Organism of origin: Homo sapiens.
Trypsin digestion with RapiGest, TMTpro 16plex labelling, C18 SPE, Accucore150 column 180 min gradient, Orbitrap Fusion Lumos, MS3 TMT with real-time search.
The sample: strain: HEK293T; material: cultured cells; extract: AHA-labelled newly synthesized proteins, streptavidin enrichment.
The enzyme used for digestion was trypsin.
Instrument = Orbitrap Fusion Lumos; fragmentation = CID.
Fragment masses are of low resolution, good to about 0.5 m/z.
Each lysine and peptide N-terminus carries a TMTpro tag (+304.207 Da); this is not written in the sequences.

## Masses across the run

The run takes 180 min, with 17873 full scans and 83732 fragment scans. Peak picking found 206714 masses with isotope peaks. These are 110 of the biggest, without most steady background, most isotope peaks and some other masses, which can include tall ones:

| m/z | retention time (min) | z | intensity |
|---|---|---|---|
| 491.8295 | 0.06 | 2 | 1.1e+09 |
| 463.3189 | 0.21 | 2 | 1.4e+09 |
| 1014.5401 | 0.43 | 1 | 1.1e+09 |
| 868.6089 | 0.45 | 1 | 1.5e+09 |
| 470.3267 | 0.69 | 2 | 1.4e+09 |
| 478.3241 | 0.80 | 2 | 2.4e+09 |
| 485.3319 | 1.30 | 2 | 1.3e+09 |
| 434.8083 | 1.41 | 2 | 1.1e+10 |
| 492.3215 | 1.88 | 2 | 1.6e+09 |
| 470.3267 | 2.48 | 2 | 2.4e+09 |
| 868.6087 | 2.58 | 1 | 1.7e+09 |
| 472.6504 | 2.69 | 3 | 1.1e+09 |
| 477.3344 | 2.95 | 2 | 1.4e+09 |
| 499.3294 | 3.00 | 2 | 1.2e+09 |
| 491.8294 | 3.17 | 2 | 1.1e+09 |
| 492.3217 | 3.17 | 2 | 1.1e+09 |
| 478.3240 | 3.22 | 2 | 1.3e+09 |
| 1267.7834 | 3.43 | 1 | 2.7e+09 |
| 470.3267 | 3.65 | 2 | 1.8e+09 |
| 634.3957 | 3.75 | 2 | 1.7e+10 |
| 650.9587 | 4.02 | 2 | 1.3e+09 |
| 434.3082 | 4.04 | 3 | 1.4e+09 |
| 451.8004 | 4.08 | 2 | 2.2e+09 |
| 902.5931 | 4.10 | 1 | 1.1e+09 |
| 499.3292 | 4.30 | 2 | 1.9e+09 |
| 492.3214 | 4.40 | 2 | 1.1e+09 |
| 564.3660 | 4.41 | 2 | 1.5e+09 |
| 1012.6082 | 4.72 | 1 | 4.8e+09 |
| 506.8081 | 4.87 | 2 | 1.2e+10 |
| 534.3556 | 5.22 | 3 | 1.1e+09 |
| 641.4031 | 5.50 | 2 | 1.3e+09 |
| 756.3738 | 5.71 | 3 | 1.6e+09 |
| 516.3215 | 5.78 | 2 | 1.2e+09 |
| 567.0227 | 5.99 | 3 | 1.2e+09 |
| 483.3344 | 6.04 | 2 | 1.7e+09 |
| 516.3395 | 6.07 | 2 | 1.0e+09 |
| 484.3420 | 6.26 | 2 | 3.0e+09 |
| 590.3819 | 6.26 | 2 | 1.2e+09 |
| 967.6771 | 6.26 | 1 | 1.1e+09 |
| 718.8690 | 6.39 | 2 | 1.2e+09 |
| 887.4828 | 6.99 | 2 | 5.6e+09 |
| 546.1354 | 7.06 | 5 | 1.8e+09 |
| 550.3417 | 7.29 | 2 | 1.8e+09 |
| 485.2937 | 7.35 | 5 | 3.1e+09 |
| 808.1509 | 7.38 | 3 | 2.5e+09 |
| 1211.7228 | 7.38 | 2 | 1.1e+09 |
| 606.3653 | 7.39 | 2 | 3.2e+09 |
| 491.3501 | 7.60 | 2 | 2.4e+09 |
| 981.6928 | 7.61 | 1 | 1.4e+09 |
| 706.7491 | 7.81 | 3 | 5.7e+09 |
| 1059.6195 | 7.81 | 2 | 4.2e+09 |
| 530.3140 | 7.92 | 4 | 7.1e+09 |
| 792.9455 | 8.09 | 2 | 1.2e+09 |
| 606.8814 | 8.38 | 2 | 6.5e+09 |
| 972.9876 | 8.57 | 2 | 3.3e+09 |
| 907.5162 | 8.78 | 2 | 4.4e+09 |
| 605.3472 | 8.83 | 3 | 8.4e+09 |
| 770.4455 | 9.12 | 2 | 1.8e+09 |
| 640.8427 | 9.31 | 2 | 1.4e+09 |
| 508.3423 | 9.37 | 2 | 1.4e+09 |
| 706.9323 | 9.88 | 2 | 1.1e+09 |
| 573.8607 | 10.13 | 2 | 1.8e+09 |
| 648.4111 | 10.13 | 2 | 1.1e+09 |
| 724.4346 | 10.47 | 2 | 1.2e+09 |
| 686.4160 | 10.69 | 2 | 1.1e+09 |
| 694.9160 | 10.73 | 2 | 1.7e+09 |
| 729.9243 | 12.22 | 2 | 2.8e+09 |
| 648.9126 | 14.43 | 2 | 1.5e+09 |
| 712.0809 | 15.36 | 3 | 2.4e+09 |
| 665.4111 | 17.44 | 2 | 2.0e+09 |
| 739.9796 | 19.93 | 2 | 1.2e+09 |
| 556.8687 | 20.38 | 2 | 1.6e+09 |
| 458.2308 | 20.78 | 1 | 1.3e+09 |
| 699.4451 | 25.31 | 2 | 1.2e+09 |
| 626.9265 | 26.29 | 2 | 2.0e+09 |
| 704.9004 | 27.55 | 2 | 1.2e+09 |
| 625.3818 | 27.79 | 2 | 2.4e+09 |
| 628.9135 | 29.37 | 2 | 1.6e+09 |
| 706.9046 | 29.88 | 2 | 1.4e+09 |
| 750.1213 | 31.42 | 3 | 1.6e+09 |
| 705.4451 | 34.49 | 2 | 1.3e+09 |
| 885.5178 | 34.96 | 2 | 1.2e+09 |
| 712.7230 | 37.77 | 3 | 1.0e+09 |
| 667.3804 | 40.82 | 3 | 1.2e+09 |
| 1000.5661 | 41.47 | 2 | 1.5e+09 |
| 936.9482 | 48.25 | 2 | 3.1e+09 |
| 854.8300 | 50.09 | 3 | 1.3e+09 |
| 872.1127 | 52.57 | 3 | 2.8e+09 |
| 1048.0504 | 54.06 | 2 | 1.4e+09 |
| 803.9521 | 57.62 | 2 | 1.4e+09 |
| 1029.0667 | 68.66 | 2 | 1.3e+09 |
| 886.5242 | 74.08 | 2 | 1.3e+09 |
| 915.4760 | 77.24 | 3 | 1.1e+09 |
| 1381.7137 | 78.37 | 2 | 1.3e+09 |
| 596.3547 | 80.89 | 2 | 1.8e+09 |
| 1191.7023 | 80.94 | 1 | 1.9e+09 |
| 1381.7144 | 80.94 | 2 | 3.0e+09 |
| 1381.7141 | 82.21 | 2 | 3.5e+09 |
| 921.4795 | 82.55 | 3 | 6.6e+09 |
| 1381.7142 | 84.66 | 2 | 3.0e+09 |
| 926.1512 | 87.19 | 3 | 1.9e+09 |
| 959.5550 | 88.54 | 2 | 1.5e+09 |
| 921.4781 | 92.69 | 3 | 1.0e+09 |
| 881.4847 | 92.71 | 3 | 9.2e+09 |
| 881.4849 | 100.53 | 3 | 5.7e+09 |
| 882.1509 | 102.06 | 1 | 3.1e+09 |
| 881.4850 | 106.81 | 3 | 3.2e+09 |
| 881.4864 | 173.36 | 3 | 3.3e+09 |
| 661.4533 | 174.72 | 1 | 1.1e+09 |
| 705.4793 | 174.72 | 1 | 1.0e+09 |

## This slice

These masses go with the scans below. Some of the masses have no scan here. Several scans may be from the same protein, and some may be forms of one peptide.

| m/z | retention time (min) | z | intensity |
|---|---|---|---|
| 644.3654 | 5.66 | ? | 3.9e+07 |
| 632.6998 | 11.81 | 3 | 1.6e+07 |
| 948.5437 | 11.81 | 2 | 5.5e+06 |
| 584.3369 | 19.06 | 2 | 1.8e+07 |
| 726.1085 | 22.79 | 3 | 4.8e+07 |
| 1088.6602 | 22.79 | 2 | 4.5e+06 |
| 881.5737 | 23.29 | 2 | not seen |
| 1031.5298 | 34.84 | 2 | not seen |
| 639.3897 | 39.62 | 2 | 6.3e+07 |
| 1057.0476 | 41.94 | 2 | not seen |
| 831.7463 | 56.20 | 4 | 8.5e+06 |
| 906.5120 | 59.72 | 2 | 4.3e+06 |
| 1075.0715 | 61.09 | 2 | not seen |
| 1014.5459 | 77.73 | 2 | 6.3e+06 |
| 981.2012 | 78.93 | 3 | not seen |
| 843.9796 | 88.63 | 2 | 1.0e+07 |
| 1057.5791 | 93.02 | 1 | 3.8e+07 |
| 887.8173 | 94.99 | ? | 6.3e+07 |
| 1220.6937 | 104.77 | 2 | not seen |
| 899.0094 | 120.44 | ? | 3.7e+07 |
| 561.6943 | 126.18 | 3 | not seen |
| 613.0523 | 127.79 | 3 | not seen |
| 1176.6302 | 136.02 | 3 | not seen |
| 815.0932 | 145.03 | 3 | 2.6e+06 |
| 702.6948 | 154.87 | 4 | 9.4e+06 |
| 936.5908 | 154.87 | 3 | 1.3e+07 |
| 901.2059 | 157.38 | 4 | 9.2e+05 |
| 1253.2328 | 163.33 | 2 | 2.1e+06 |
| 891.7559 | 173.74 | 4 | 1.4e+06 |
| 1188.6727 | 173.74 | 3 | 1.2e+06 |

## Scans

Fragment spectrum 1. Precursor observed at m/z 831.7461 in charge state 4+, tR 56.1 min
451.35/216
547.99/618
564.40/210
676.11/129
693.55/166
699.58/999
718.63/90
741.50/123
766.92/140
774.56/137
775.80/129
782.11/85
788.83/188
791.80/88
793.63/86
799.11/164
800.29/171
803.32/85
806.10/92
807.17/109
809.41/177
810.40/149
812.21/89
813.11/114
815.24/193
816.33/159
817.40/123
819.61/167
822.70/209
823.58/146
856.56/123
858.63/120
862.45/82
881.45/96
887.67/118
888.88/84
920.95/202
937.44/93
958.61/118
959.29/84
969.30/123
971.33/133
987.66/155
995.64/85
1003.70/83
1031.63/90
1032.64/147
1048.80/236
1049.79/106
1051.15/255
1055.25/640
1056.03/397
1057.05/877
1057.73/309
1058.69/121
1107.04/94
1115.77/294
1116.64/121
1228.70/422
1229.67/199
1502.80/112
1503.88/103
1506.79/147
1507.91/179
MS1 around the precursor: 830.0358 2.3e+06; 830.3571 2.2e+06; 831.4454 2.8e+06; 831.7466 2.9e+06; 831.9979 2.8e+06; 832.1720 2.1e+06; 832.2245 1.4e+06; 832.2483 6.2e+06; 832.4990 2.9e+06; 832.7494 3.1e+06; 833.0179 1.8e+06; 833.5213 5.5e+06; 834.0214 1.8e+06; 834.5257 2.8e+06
Fragment ions:
* 451.35 = y1
* 564.40 = y2
* 693.55 = y3
* 856.56 = y4
* 1003.70 = y5
* 1228.70 = y7
* 887.67 = y9 2+
* 937.44 = y10 2+
* 987.66 = y11 2+
* 1115.77 = y13 2+
* 547.99 = b4 2+
* 676.11 = b6 2+
* 1048.80 = b10 2+
* 699.58 = b10 3+
* 822.70 = a2 or y8-NH3 2+
* 1229.67 = y7 isotope
Interpretation: LKEDQQTVLKPQFYEIK
Probability correct: 99%
Competing matches: none close
Source protein: Nucleolar protein 10 (NOL10, Q9BSC4)

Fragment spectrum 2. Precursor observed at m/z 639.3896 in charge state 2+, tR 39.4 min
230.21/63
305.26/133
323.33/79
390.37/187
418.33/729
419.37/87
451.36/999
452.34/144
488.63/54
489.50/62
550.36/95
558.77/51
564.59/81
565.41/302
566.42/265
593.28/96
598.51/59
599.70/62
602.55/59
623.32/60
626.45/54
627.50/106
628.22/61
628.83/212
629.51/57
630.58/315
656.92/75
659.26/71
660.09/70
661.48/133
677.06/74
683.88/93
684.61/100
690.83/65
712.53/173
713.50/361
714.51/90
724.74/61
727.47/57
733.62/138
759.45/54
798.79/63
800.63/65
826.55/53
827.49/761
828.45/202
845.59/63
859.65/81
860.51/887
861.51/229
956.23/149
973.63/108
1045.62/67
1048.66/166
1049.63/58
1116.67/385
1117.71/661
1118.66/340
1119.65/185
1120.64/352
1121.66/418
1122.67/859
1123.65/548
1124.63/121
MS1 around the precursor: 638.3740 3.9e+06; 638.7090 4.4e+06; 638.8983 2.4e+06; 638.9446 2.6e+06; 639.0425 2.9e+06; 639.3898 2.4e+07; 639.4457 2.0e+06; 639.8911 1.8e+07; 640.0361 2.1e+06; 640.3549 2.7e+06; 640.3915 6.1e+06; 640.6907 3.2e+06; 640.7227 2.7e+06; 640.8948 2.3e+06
Fragment ions: no assignments
Interpretation: no peptide assigned

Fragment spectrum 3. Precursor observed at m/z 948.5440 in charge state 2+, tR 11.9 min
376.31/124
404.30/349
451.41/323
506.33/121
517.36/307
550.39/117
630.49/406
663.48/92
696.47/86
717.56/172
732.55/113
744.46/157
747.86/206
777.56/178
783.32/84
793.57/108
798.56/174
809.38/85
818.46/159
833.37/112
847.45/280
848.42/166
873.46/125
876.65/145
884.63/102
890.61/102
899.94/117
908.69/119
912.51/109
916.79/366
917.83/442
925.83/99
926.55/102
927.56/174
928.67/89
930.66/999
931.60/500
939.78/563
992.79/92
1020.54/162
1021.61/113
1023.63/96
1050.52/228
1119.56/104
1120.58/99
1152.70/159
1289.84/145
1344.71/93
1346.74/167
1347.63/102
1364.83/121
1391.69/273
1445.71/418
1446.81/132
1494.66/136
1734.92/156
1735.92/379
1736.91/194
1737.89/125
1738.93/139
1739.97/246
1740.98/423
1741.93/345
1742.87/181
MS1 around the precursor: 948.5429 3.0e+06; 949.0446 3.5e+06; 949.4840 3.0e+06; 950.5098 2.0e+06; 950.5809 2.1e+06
Fragment ions:
* 451.41 = y1
* 550.39 = y2
* 663.48 = y3
* 777.56 = y4
* 876.65 = y5
* 1023.63 = y6
* 1152.70 = y7
* 1289.84 = y8
* 506.33 = b2
* 744.46 = b4
* 873.46 = b5
* 1020.54 = b6
* 1119.56 = b7
* 1346.74 = b9
* 1445.71 = b10
* 939.78 = precursor-H2O 2+
* 1021.61 = b6 isotope
* 1347.63 = b9 isotope
* 1446.81 = b10 isotope
Interpretation: SNTHEFVNLVK
Probability correct: 99%
Competing matches: none close
Source protein: Vacuolar protein sorting-associated protein 26A (VPS26A, O75436)

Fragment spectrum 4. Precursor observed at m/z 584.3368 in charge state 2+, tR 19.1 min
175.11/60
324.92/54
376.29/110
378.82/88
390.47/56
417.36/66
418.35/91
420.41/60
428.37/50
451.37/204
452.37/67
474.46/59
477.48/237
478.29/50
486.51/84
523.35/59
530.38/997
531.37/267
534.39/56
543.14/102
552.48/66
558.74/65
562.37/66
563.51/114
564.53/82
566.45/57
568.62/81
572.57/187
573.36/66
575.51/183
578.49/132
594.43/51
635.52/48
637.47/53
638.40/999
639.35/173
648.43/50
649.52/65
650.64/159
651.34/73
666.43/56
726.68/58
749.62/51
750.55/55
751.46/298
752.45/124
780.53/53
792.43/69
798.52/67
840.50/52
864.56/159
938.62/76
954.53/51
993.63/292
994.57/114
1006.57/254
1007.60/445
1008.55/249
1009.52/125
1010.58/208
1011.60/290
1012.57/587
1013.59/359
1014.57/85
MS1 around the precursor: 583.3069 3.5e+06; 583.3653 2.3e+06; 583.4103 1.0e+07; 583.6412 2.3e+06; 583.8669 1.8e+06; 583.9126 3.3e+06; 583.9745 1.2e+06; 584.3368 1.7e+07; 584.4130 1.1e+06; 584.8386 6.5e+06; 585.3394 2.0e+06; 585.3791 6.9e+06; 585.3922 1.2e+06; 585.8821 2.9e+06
Fragment ions:
* 175.11 = y1
* 417.36 = y3
* 530.38 = y4
* 792.43 = y6
* 376.29 = b1
* 523.35 = b2
* 638.40 = b3
* 751.46 = b4
* 864.56 = b5
* 993.63 = b6
* 575.51 = precursor-H2O 2+
* 531.37 = y4 isotope
* 639.35 = b3 isotope
* 752.45 = b4 isotope
* 994.57 = b6 isotope
Interpretation: AFDIIER
Probability correct: 99%
Competing matches: none close
Source protein: Nuclear pore complex protein Nup93 (NUP93, Q8N1F7)

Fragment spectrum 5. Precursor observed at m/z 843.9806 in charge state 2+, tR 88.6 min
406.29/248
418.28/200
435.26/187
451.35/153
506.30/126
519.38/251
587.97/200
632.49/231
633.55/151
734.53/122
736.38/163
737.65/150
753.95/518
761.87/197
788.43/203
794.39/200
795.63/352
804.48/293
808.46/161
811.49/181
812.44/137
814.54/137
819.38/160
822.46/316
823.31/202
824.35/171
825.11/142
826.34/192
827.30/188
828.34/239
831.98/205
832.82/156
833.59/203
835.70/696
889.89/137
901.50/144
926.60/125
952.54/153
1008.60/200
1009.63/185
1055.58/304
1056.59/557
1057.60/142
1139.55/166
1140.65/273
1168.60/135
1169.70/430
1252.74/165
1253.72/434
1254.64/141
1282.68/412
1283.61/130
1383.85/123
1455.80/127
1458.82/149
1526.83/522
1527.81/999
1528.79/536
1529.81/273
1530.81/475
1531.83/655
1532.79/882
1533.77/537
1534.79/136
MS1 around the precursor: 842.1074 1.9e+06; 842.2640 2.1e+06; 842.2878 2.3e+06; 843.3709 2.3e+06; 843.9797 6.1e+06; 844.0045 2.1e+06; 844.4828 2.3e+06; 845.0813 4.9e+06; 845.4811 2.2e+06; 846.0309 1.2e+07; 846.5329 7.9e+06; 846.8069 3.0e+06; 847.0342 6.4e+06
Fragment ions:
* 435.26 = y3
* 736.38 = y6
* 1055.58 = y9
* 1168.60 = y10
* 406.29 = b1
* 519.38 = b2
* 632.49 = b3
* 1008.60 = b7
* 1139.55 = b8
* 1252.74 = b9
* 418.28 = y3-NH3
Interpretation: TLITFAGMIPYR
Probability correct: 90%
Competing matches: none close
Source protein: Nuclear pore complex protein Nup93 (NUP93, Q8N1F7)

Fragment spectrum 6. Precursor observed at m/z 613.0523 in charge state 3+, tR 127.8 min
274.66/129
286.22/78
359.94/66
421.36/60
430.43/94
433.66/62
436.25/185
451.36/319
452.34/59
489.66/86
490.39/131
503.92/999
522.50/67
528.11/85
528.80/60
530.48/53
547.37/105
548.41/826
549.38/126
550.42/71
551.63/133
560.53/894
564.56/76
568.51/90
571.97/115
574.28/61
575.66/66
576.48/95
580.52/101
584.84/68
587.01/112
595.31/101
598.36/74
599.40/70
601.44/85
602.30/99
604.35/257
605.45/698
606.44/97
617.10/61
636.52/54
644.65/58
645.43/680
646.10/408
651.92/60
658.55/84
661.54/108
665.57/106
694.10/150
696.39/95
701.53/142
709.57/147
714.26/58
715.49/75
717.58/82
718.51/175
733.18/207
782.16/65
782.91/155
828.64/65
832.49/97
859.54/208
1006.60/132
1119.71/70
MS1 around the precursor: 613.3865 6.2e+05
Fragment ions:
* 451.36 = y1
* 548.41 = y2
* 605.45 = y3
* 718.51 = y4
* 359.94 = y4 2+
* 859.54 = b5
* 430.43 = b5 2+
* 1006.60 = b6
* 503.92 = b6 2+
* 1119.71 = b7
* 560.53 = b7 2+
* 617.10 = b8 2+
* 645.43 = b9 2+
* 694.10 = b10 2+
* 530.48 = y2-H2O
* 651.92 = y9-H2O 2+
* 421.36 = b5-H2O 2+
* 636.52 = b9-H2O 2+
* 604.35 = a3
* 701.53 = y4-NH3 or y10-H2O 2+
* 452.34 = y1 isotope
* 549.38 = y2 isotope
* 606.44 = y3 isotope
Interpretation: IVDLNFLIGPK
Probability correct: 99%
Competing matches: none close
Source protein: General transcription and DNA repair factor IIH helicase/translocase subunit XPB (ERCC3, P19447)

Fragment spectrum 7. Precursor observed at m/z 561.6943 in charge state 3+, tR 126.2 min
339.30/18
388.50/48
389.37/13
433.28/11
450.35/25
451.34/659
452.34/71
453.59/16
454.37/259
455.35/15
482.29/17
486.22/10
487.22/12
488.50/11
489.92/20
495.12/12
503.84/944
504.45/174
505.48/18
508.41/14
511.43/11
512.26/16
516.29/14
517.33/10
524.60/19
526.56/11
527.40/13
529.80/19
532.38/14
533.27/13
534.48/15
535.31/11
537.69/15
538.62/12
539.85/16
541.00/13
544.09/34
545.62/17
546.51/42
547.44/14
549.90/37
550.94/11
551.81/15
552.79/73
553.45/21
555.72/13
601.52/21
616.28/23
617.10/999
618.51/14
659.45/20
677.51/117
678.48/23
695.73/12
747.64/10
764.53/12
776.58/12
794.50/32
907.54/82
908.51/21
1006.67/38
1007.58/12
Fragment ions:
* 451.34 = y1
* 677.51 = y3
* 794.50 = b5
* 907.54 = b6
* 454.37 = b6 2+
* 1006.67 = b7
* 503.84 = b7 2+
* 617.10 = b9 2+
* 546.51 = y2-H2O
* 659.45 = y3-H2O
* 452.34 = y1 isotope
* 547.44 = y2-H2O isotope
* 678.48 = y3 isotope
* 908.51 = b6 isotope
* 1007.58 = b7 isotope
Interpretation: DIFGGLVLLK
Probability correct: 98%
Competing matches: none close
Source protein: Long-chain fatty acid transport protein 4 (SLC27A4, Q6P1M0)

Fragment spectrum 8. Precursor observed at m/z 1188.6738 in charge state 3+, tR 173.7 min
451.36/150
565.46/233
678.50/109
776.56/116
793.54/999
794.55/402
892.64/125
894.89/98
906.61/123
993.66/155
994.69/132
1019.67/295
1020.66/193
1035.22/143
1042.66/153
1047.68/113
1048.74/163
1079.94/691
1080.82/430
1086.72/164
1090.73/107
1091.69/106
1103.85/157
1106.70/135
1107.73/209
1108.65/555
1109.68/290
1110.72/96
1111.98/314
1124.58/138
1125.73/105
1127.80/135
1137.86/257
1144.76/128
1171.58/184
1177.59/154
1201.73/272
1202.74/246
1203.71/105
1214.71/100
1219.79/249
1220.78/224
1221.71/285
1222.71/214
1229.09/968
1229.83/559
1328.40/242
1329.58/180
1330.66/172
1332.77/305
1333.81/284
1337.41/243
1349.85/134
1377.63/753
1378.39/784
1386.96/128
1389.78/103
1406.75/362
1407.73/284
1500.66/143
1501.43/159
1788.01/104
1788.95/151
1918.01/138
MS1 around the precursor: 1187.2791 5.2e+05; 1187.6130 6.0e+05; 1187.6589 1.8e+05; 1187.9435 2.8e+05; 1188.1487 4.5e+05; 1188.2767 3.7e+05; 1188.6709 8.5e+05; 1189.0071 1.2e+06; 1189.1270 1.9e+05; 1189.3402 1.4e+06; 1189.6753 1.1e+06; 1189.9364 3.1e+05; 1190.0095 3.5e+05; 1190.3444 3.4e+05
Fragment ions:
* 451.36 = y1
* 565.46 = y2
* 678.50 = y3
* 892.64 = y5
* 993.66 = y6
* 1108.65 = y7
* 1221.71 = y8
* 1349.85 = y9
* 1406.75 = y10
* 1229.83 = y19 2+
* 906.61 = b6
* 1019.67 = b7
* 1106.70 = b8
* 1219.79 = b9
* 1332.77 = b10
* 1788.01 = b14
* 894.89 = b14 2+
* 1079.94 = b17 2+
* 1229.09 = b20 2+
* 1500.66 = b25 2+
* 1090.73 = y7-H2O
* 1389.78 = y10-NH3
* 1201.73 = b9-H2O
* 776.56 = b5-NH3 or y4-NH3
* 793.54 = y4 or b5
* 1377.63 = b23-H2O 2+ or y22-H2O 2+
* 1020.66 = b7 isotope
* 1109.68 = y7 isotope
* 1220.78 = b9 isotope
* 1222.71 = y8 isotope
* 1333.81 = b10 isotope
* 1407.73 = y10 isotope
Interpretation: NSVTSLLSIINDLLEQLGQLDTVDLNK
Probability correct: 99%
Competing matches: none close
Source protein: Laminin subunit gamma-1 (LAMC1, P11047)

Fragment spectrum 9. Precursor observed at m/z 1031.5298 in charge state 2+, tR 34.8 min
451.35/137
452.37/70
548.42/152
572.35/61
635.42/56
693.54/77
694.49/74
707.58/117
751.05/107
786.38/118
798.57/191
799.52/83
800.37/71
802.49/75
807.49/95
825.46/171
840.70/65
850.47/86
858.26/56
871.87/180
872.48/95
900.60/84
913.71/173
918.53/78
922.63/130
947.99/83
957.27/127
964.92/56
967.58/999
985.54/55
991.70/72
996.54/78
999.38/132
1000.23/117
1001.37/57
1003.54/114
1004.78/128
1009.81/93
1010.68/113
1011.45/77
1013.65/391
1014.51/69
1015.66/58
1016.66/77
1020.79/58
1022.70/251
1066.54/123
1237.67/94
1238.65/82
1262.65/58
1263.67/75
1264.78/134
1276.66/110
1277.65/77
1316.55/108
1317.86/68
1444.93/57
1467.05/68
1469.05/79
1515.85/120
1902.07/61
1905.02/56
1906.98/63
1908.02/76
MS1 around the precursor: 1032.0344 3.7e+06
Fragment ions:
* 786.38 = y7
* 996.54 = y9
* 1237.67 = y12
* 825.46 = b6
* 1066.54 = b9
* 1276.66 = b11
* 707.58 = b12 2+
* 751.05 = b13 2+
* 871.87 = b15 2+
* 798.57 = b14-H2O 2+
* 807.49 = b6-H2O or b14 2+
* 922.63 = b7 or b16 2+
* 1022.70 = precursor-H2O 2+
* 1238.65 = y12 isotope
* 1277.65 = b11 isotope
Interpretation: SATSSSPGSPLHSLETSL
Probability correct: 75%
Competing matches: SATSSSPGSPIHSLETSL, 25%
Source protein: Plasma membrane calcium-transporting ATPase 1 (ATP2B1, P20020) (or a close relative)

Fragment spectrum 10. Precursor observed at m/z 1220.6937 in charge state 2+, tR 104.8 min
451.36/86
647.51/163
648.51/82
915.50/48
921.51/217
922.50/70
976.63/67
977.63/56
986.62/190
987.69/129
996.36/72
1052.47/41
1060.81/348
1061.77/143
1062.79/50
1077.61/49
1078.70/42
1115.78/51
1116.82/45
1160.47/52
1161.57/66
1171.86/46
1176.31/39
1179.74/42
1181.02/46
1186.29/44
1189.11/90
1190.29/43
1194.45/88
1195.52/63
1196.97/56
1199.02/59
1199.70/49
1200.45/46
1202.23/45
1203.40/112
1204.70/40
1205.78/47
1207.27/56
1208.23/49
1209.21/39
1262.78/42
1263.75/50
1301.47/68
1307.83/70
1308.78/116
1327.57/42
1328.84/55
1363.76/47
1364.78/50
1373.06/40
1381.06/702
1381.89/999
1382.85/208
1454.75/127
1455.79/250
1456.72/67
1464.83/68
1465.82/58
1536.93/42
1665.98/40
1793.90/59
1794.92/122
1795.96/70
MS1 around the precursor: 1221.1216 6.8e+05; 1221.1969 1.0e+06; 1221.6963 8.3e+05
Fragment ions:
* 451.36 = y1
* 647.51 = y3
* 986.62 = y6
* 1115.78 = y7
* 1262.78 = y8
* 1363.76 = y9
* 1464.83 = y10
* 976.63 = b7
* 1077.61 = b8
* 1454.75 = b11
* 1793.90 = b14
* 1307.83 = b10-H2O
* 648.51 = y3 isotope
* 987.69 = y6 isotope
* 1078.70 = b8 isotope
* 1116.82 = y7 isotope
* 1364.78 = y9 isotope
* 1465.82 = y10 isotope
Interpretation: LESLSAATTFEPLEPVK
Probability correct: 90%
Competing matches: none close
Source protein: Nuclear pore complex protein Nup93 (NUP93, Q8N1F7)

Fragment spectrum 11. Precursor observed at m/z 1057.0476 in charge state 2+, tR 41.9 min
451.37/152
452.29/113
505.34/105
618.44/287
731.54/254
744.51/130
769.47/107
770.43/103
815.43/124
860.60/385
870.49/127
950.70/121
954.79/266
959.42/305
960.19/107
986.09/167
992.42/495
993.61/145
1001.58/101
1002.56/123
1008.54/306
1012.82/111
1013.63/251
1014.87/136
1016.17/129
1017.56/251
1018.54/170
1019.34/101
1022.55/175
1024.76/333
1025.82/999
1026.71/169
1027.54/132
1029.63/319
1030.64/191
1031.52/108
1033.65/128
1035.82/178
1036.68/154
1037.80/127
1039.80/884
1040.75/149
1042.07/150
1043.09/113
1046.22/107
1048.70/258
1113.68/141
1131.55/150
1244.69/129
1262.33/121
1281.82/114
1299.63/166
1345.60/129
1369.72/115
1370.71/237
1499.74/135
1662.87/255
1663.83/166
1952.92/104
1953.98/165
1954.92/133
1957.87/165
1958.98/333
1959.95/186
Fragment ions:
* 769.47 = y9
* 870.49 = y10
* 1369.72 = y15
* 744.51 = b3
* 815.43 = b4
* 1001.58 = b6
Interpretation: FYEAGEELTGPGAVAAAR
Probability correct: 90%
Competing matches: none close
Source protein: Probable fibrosin-1 (FBRS, Q9HAH7)

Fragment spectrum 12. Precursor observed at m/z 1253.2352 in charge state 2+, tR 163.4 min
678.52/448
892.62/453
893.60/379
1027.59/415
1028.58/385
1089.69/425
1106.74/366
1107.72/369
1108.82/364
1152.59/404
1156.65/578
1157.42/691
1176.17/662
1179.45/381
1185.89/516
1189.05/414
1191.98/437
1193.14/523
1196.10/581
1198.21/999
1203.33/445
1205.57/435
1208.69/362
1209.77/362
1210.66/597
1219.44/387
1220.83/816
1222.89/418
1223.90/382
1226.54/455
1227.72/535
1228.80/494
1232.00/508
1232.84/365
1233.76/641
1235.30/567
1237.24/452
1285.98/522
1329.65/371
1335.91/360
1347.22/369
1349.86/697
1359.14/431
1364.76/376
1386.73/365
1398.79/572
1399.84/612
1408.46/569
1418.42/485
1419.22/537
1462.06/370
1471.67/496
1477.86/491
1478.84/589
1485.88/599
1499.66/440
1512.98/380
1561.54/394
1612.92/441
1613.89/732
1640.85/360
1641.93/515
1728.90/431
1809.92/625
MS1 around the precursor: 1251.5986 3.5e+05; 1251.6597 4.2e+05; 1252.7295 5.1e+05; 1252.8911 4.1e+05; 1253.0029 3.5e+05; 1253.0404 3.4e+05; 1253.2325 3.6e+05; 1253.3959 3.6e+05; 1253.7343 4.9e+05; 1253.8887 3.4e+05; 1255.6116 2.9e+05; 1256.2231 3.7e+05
Fragment ions:
* 678.52 = y3
* 1027.59 = y6
* 1156.65 = y7
* 1398.79 = y9
* 1612.92 = y11
* 892.62 = b5
* 1106.74 = b7
* 1477.86 = b10
* 1640.85 = b11
* 1399.84 = y9 isotope
Interpretation: IVLFDTLLEEYSVLNK via the M+1 peak
Probability correct: 75%
Competing matches: something unlisted, 25%
Source protein: CAAX prenyl protease 1 homolog (ZMPSTE24, O75844), if the peptide is right

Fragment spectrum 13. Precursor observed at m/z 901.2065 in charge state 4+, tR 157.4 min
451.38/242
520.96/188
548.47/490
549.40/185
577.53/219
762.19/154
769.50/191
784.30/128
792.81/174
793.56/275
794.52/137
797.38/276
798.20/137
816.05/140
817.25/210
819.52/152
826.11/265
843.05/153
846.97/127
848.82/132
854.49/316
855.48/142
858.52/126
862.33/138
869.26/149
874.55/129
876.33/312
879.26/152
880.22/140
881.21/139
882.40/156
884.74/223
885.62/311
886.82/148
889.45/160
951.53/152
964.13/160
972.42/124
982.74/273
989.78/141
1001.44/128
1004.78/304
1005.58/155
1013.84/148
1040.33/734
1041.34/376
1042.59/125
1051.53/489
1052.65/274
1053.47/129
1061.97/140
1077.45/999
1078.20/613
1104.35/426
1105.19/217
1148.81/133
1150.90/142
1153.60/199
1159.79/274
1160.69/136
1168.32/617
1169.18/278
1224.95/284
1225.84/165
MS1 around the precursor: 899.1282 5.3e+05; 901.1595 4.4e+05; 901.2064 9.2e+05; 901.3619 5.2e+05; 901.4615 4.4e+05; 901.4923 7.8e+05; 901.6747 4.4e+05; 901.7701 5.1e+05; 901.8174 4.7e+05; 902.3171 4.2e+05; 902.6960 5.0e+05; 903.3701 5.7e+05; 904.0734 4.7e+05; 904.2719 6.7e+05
Fragment ions:
* 819.52 = y15 2+
* 876.33 = y16 2+
* 1004.78 = y18 2+
* 1104.35 = y20 2+
* 1168.32 = y21 2+
* 1224.95 = y22 2+
* 854.49 = b5
* 1153.60 = b8
* 982.74 = b15 2+
* 1040.33 = y19 2+ or b7
* 855.48 = b5 isotope
Interpretation: DTEGFGELLQQAEQLAAETEGISELPHVER via the M+1 peak
Probability correct: 55%
Competing matches: something unlisted, 45%
Source protein: Nuclear pore complex protein Nup93 (NUP93, Q8N1F7), if the peptide is right

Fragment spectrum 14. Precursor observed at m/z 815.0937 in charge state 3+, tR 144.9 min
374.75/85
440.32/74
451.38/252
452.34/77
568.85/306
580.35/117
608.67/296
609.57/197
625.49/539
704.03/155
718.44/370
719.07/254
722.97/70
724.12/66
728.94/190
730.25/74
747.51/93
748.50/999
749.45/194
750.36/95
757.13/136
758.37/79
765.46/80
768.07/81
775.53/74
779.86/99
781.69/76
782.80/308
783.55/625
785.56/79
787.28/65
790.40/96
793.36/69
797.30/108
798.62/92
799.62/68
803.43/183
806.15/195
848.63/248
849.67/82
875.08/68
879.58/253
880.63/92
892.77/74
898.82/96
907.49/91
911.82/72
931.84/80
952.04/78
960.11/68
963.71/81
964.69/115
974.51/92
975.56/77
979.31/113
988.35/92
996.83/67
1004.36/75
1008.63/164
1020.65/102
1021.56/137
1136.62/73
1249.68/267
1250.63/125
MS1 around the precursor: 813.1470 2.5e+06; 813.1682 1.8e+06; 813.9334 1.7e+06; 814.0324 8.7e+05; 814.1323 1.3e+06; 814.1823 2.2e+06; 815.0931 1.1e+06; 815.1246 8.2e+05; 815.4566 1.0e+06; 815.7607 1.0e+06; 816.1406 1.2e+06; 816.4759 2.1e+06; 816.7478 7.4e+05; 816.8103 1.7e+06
Fragment ions:
* 451.38 = y1
* 580.35 = y2
* 748.50 = y4
* 374.75 = y4 2+
* 879.58 = y5
* 440.32 = y5 2+
* 1008.63 = y6
* 747.51 = y10 2+
* 1136.62 = b8
* 568.85 = b8 2+
* 1249.68 = b9
* 625.49 = b9 2+
* 718.44 = b10 2+
* 782.80 = b11 2+
* 848.63 = b12 2+
* 452.34 = y1 isotope
* 749.45 = y4 isotope
* 880.63 = y5 isotope
* 1250.63 = b9 isotope
Interpretation: GMWASLDALWEMPAEK
Probability correct: 99%
Competing matches: none close
Source protein: CAAX prenyl protease 1 homolog (ZMPSTE24, O75844)

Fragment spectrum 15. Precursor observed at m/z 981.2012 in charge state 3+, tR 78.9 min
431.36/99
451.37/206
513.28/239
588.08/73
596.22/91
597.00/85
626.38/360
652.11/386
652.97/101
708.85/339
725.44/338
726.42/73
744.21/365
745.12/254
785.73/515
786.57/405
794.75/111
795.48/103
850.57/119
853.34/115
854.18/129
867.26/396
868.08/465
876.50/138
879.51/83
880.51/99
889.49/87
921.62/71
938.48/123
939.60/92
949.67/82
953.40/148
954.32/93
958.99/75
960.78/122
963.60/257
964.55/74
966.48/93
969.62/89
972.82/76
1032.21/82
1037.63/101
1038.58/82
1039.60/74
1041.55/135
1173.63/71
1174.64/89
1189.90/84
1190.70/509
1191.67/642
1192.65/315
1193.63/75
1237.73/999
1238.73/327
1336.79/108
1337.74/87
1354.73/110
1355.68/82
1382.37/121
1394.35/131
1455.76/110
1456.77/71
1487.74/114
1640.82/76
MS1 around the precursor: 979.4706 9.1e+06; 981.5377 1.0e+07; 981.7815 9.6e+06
Fragment ions:
* 451.37 = y1
* 879.51 = y5
* 1190.70 = y8
* 953.40 = y14 2+
* 938.48 = b5
* 1037.63 = b6
* 1174.64 = b7
* 588.08 = b7 2+
* 708.85 = b9 2+
* 1487.74 = b10
* 876.50 = b12 2+
* 1032.21 = b15 2+
* 1189.90 = b18 2+
* 1336.79 = y9-NH3
* 744.21 = y17 3+ or b10 2+
* 939.60 = b5 isotope
* 1038.58 = b6 isotope
* 1337.74 = y9-NH3 isotope
Interpretation: EYDLIVHQ(+0.98)LATYPDVNNSIK
Probability correct: 70%
Competing matches: EYDLIVHQLATYPDVNN(+0.98)SIK, 10%; EYDLIVHQLATYPDVN(+0.98)NSIK, 5%
Source protein: Vacuolar protein sorting-associated protein 26A (VPS26A, O75436)

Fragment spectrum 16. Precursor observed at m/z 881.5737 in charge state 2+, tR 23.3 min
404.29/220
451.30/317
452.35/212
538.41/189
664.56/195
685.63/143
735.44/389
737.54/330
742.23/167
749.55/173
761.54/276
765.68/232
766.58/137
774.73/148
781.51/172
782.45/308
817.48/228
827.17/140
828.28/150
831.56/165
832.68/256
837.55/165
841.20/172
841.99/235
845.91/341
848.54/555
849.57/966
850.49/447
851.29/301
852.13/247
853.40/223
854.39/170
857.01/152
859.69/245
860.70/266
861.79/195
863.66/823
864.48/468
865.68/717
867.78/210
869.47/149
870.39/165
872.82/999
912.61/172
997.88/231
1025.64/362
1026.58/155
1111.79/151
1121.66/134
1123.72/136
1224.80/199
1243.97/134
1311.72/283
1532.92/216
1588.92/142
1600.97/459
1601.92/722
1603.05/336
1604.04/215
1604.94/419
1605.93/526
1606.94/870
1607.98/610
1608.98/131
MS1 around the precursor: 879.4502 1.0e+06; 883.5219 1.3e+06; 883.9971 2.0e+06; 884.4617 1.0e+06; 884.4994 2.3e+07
Fragment ions:
* 451.30 = y1
* 538.41 = y2
* 912.61 = y5
* 1025.64 = y6
* 737.54 = b1
* 1111.79 = b4
* 1224.80 = b5
* 1311.72 = b6
* 832.68 = b2-H2O
* 872.82 = precursor-H2O 2+
* 1026.58 = y6 isotope
Interpretation: KLFNLSK
Probability correct: 99%
Competing matches: none close
Source protein: Small ribosomal subunit protein eS6 (RPS6, P62753)

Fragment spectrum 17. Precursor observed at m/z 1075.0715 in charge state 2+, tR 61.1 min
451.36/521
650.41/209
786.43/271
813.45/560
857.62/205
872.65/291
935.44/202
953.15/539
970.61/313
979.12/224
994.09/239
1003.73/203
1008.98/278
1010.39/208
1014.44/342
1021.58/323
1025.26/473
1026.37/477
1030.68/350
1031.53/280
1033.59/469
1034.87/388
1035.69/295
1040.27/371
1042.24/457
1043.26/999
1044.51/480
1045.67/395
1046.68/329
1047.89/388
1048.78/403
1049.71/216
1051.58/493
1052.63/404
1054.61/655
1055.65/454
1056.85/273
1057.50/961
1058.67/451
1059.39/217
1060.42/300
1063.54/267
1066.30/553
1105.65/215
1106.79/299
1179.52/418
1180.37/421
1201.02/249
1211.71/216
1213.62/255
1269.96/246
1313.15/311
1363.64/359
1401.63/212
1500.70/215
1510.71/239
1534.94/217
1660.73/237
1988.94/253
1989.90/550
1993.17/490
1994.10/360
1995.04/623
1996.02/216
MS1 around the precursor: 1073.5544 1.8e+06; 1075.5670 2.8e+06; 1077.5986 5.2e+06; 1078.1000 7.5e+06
Fragment ions:
* 451.36 = y1
* 786.43 = y4
* 857.62 = y5
* 970.61 = y6
* 1660.73 = y12
* 935.44 = b6
* 1179.52 = b8
* 1363.64 = b10
* 1510.71 = b11
* 1066.30 = precursor-H2O 2+
Interpretation: LAGMEEEDLAFSTK
Probability correct: 90%
Competing matches: none close
Source protein: General transcription and DNA repair factor IIH helicase/translocase subunit XPB (ERCC3, P19447)

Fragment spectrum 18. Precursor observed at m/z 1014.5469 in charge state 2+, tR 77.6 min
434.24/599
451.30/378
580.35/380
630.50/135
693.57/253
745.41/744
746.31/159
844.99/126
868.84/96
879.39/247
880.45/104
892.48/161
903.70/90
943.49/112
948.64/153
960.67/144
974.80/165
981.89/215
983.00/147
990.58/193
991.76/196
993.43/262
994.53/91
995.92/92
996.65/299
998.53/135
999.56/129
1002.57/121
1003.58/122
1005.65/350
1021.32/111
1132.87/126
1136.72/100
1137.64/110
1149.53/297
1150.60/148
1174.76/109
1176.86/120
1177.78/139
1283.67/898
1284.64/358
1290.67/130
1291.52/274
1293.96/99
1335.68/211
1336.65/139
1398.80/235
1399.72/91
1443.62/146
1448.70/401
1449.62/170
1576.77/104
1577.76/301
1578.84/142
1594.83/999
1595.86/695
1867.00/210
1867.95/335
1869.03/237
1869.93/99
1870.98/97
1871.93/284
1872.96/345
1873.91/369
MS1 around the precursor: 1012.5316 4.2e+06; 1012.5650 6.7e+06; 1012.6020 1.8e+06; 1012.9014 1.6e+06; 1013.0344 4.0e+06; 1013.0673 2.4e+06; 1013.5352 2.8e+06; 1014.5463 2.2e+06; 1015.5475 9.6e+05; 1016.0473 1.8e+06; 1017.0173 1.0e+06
Fragment ions:
* 451.30 = y1
* 580.35 = y2
* 693.57 = y3
* 879.39 = y4
* 1136.72 = y6
* 1283.67 = y7
* 1398.80 = y8
* 1594.83 = y10
* 434.24 = b1
* 630.50 = b3
* 745.41 = b4
* 892.48 = b5
* 1149.53 = b7
* 1335.68 = b8
* 1448.70 = b9
* 1577.76 = b10
* 990.58 = y5-NH3
* 1003.58 = b6-H2O
* 1005.65 = precursor-H2O 2+
* 746.31 = b4 isotope
* 880.45 = y4 isotope
* 1150.60 = b7 isotope
* 1284.64 = y7 isotope
* 1336.65 = b8 isotope
* 1399.72 = y8 isotope
* 1449.62 = b9 isotope
* 1578.84 = b10 isotope
* 1595.86 = y10 isotope
Interpretation: EPVDFEQWIEK
Probability correct: 99%
Competing matches: none close
Source protein: Intraflagellar transport protein 25 homolog (IFT25, Q9Y547)

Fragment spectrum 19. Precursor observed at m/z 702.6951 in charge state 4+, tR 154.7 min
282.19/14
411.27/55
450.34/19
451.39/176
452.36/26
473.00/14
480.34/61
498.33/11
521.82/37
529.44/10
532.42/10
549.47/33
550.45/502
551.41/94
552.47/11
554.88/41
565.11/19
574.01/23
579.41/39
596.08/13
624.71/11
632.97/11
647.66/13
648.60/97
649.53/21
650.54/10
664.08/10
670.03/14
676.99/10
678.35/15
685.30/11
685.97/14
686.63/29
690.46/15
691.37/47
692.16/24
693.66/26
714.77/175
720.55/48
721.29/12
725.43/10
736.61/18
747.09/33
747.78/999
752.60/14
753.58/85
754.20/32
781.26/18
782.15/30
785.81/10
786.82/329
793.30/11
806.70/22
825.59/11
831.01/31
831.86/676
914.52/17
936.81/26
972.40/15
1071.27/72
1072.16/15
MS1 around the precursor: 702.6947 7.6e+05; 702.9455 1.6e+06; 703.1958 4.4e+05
Fragment ions:
* 451.39 = y1
* 550.45 = y2
* 574.01 = y8 2+
* 782.15 = b9 2+
* 831.86 = b10 2+
* 1071.27 = b15-H2O 2+
* 806.70 = a2
* 452.36 = y1 isotope
* 551.41 = y2 isotope
Interpretation: KPFGAILNLVPLAESVVK
Probability correct: 99%
Competing matches: none close
Source protein: Thymidine kinase, cytosolic (TK1, P04183)

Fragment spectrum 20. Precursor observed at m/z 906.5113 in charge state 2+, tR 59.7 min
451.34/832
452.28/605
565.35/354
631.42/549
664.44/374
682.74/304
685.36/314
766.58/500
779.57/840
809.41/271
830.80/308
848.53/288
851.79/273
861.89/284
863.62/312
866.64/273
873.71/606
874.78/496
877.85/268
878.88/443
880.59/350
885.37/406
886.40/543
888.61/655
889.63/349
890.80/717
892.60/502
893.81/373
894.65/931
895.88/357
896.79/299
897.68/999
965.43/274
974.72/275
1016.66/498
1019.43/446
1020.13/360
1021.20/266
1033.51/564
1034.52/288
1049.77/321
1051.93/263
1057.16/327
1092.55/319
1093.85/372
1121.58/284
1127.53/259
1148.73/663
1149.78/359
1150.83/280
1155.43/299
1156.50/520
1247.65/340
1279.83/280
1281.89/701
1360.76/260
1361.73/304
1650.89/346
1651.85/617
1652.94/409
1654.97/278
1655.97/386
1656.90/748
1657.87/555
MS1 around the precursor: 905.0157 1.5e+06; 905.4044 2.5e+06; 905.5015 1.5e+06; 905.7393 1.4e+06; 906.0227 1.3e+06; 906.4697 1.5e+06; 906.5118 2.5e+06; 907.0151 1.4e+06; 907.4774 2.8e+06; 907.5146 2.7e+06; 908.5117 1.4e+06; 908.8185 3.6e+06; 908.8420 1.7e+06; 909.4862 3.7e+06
Fragment ions:
* 451.34 = y1
* 685.36 = y3
* 848.53 = y4
* 1033.51 = y6
* 1148.73 = y7
* 1247.65 = y8
* 1360.76 = y9
* 565.35 = b2
* 664.44 = b3
* 779.57 = b4
* 1127.53 = b7
* 1361.73 = b9
* 897.68 = precursor-H2O 2+
* 1034.52 = y6 isotope
* 1149.78 = y7 isotope
Interpretation: FLVDQGYSFK
Probability correct: 99%
Competing matches: none close
Source protein: General transcription and DNA repair factor IIH helicase/translocase subunit XPB (ERCC3, P19447)

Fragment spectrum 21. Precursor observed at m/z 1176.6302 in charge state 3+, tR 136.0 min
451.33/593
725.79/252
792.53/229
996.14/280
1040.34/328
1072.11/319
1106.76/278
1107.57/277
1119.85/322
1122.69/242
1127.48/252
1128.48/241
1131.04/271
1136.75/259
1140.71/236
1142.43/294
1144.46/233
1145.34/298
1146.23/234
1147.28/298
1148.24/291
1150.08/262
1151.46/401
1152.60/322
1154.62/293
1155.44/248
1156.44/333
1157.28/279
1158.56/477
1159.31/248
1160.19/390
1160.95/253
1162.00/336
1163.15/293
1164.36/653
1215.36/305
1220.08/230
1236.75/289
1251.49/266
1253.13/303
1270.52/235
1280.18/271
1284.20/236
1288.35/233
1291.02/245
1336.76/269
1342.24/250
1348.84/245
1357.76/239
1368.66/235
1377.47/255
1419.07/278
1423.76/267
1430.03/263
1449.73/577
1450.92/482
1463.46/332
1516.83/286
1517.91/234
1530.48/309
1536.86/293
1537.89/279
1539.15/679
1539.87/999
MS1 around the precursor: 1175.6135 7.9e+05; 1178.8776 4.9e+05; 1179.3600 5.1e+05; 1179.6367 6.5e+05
Fragment ions:
* 451.33 = y1
* 792.53 = y4
* 1236.75 = y8
* 1040.34 = y16 2+
* 1336.76 = b10
* 1449.73 = b11
* 1536.86 = b12
* 1368.66 = b23 2+
* 1539.15 = b26 2+
* 1530.48 = b26-H2O 2+
* 1537.89 = b12 isotope
Interpretation: AVEIYASVAQLSPLDSETLEN(+0.98)EANNIK
Probability correct: 55%
Competing matches: AVEIYASVAQLSPLDSETLENEANNIK via the M+1 peak, 30%; something unlisted, 15%
Source protein: Laminin subunit gamma-1 (LAMC1, P11047)

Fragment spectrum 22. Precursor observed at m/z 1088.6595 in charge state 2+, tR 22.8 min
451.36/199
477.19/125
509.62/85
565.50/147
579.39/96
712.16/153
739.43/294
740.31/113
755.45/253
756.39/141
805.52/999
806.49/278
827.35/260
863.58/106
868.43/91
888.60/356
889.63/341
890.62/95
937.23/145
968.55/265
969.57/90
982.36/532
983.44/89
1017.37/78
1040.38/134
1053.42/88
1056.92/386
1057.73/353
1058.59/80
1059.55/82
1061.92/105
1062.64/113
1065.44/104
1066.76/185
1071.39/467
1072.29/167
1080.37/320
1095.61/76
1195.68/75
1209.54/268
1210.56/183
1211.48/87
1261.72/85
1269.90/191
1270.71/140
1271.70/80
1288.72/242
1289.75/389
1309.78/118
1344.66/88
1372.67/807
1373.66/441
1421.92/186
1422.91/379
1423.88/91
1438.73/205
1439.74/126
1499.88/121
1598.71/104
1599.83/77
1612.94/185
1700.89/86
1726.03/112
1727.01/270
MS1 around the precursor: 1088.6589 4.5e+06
Fragment ions:
* 451.36 = y1
* 565.50 = y2
* 888.60 = y5
* 1421.92 = y7
* 755.45 = b4
* 1288.72 = b6
* 1726.03 = b10
* 756.39 = b4 isotope
Interpretation: FTSDTKPIINK
Probability correct: 90%
Competing matches: none close
Source protein: Nuclear pore complex protein Nup93 (NUP93, Q8N1F7)

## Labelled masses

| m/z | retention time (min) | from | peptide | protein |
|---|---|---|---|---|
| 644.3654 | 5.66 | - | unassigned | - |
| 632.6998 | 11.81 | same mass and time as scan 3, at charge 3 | SNTHEFVNLVK | VPS26A |
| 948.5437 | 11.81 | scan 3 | SNTHEFVNLVK | VPS26A |
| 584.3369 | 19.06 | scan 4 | AFDIIER | NUP93 |
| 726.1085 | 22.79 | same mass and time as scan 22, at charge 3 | FTSDTKPIINK | NUP93 |
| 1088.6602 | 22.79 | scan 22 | FTSDTKPIINK | NUP93 |
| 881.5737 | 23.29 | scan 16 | KLFNLSK | RPS6 |
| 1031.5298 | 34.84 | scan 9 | SATSSSPGSPLHSLETSL (I or L uncertain) | ATP2B1 (or a close relative) |
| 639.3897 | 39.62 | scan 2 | unassigned | - |
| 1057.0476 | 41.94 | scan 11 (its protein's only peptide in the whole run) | FYEAGEELTGPGAVAAAR | FBRS (rests on one peptide) |
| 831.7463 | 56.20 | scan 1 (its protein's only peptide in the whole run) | LKEDQQTVLKPQFYEIK | NOL10 (rests on one peptide) |
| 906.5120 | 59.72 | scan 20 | FLVDQGYSFK | ERCC3 |
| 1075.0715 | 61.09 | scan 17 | LAGMEEEDLAFSTK | ERCC3 |
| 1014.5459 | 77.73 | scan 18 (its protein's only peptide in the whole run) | EPVDFEQWIEK | IFT25 (rests on one peptide) |
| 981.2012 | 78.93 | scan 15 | EYDLIVHQ(+0.98)LATYPDVNNSIK (site uncertain) | VPS26A |
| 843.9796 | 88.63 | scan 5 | TLITFAGMIPYR | NUP93 |
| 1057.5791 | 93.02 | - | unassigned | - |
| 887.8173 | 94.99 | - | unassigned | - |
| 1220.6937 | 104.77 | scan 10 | LESLSAATTFEPLEPVK | NUP93 |
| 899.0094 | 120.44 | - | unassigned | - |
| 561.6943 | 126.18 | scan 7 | DIFGGLVLLK | SLC27A4 |
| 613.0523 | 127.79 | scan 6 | IVDLNFLIGPK | ERCC3 |
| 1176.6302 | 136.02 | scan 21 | AVEIYASVAQLSPLDSETLEN(+0.98)EANNIK (uncertain) | LAMC1 |
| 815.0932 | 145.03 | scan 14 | GMWASLDALWEMPAEK | ZMPSTE24 |
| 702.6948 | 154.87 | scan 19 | KPFGAILNLVPLAESVVK | TK1 |
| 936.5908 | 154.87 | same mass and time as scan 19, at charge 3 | KPFGAILNLVPLAESVVK | TK1 |
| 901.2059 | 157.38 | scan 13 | DTEGFGELLQQAEQLAAETEGISELPHVER via the M+1 peak (uncertain) | NUP93, if the peptide is right |
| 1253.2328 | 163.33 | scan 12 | IVLFDTLLEEYSVLNK via the M+1 peak (uncertain) | ZMPSTE24, if the peptide is right |
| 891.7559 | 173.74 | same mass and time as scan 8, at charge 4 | NSVTSLLSIINDLLEQLGQLDTVDLNK | LAMC1 |
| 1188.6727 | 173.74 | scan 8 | NSVTSLLSIINDLLEQLGQLDTVDLNK | LAMC1 |

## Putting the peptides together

- Scans 3 and 15: 2 peptides of Vacuolar protein sorting-associated protein 26A (VPS26A, O75436). These scans cover residues 83-93 and 146-165 of its 327 residues.
- Scans 4, 5, 10 and 22: 4 peptides of Nuclear pore complex protein Nup93 (NUP93, Q8N1F7). These scans cover residues 78-94, 601-611, 710-716 and 791-802 of its 819 residues. Scan 13 may belong here too.
- Scans 6, 17 and 20: 3 peptides of General transcription and DNA repair factor IIH helicase/translocase subunit XPB (ERCC3, P19447). These scans cover residues 477-487, 679-688 and 693-706 of its 782 residues.
- Scans 8 and 21: 2 peptides of Laminin subunit gamma-1 (LAMC1, P11047). These scans cover residues 1264-1290 and 1508-1534 of its 1609 residues.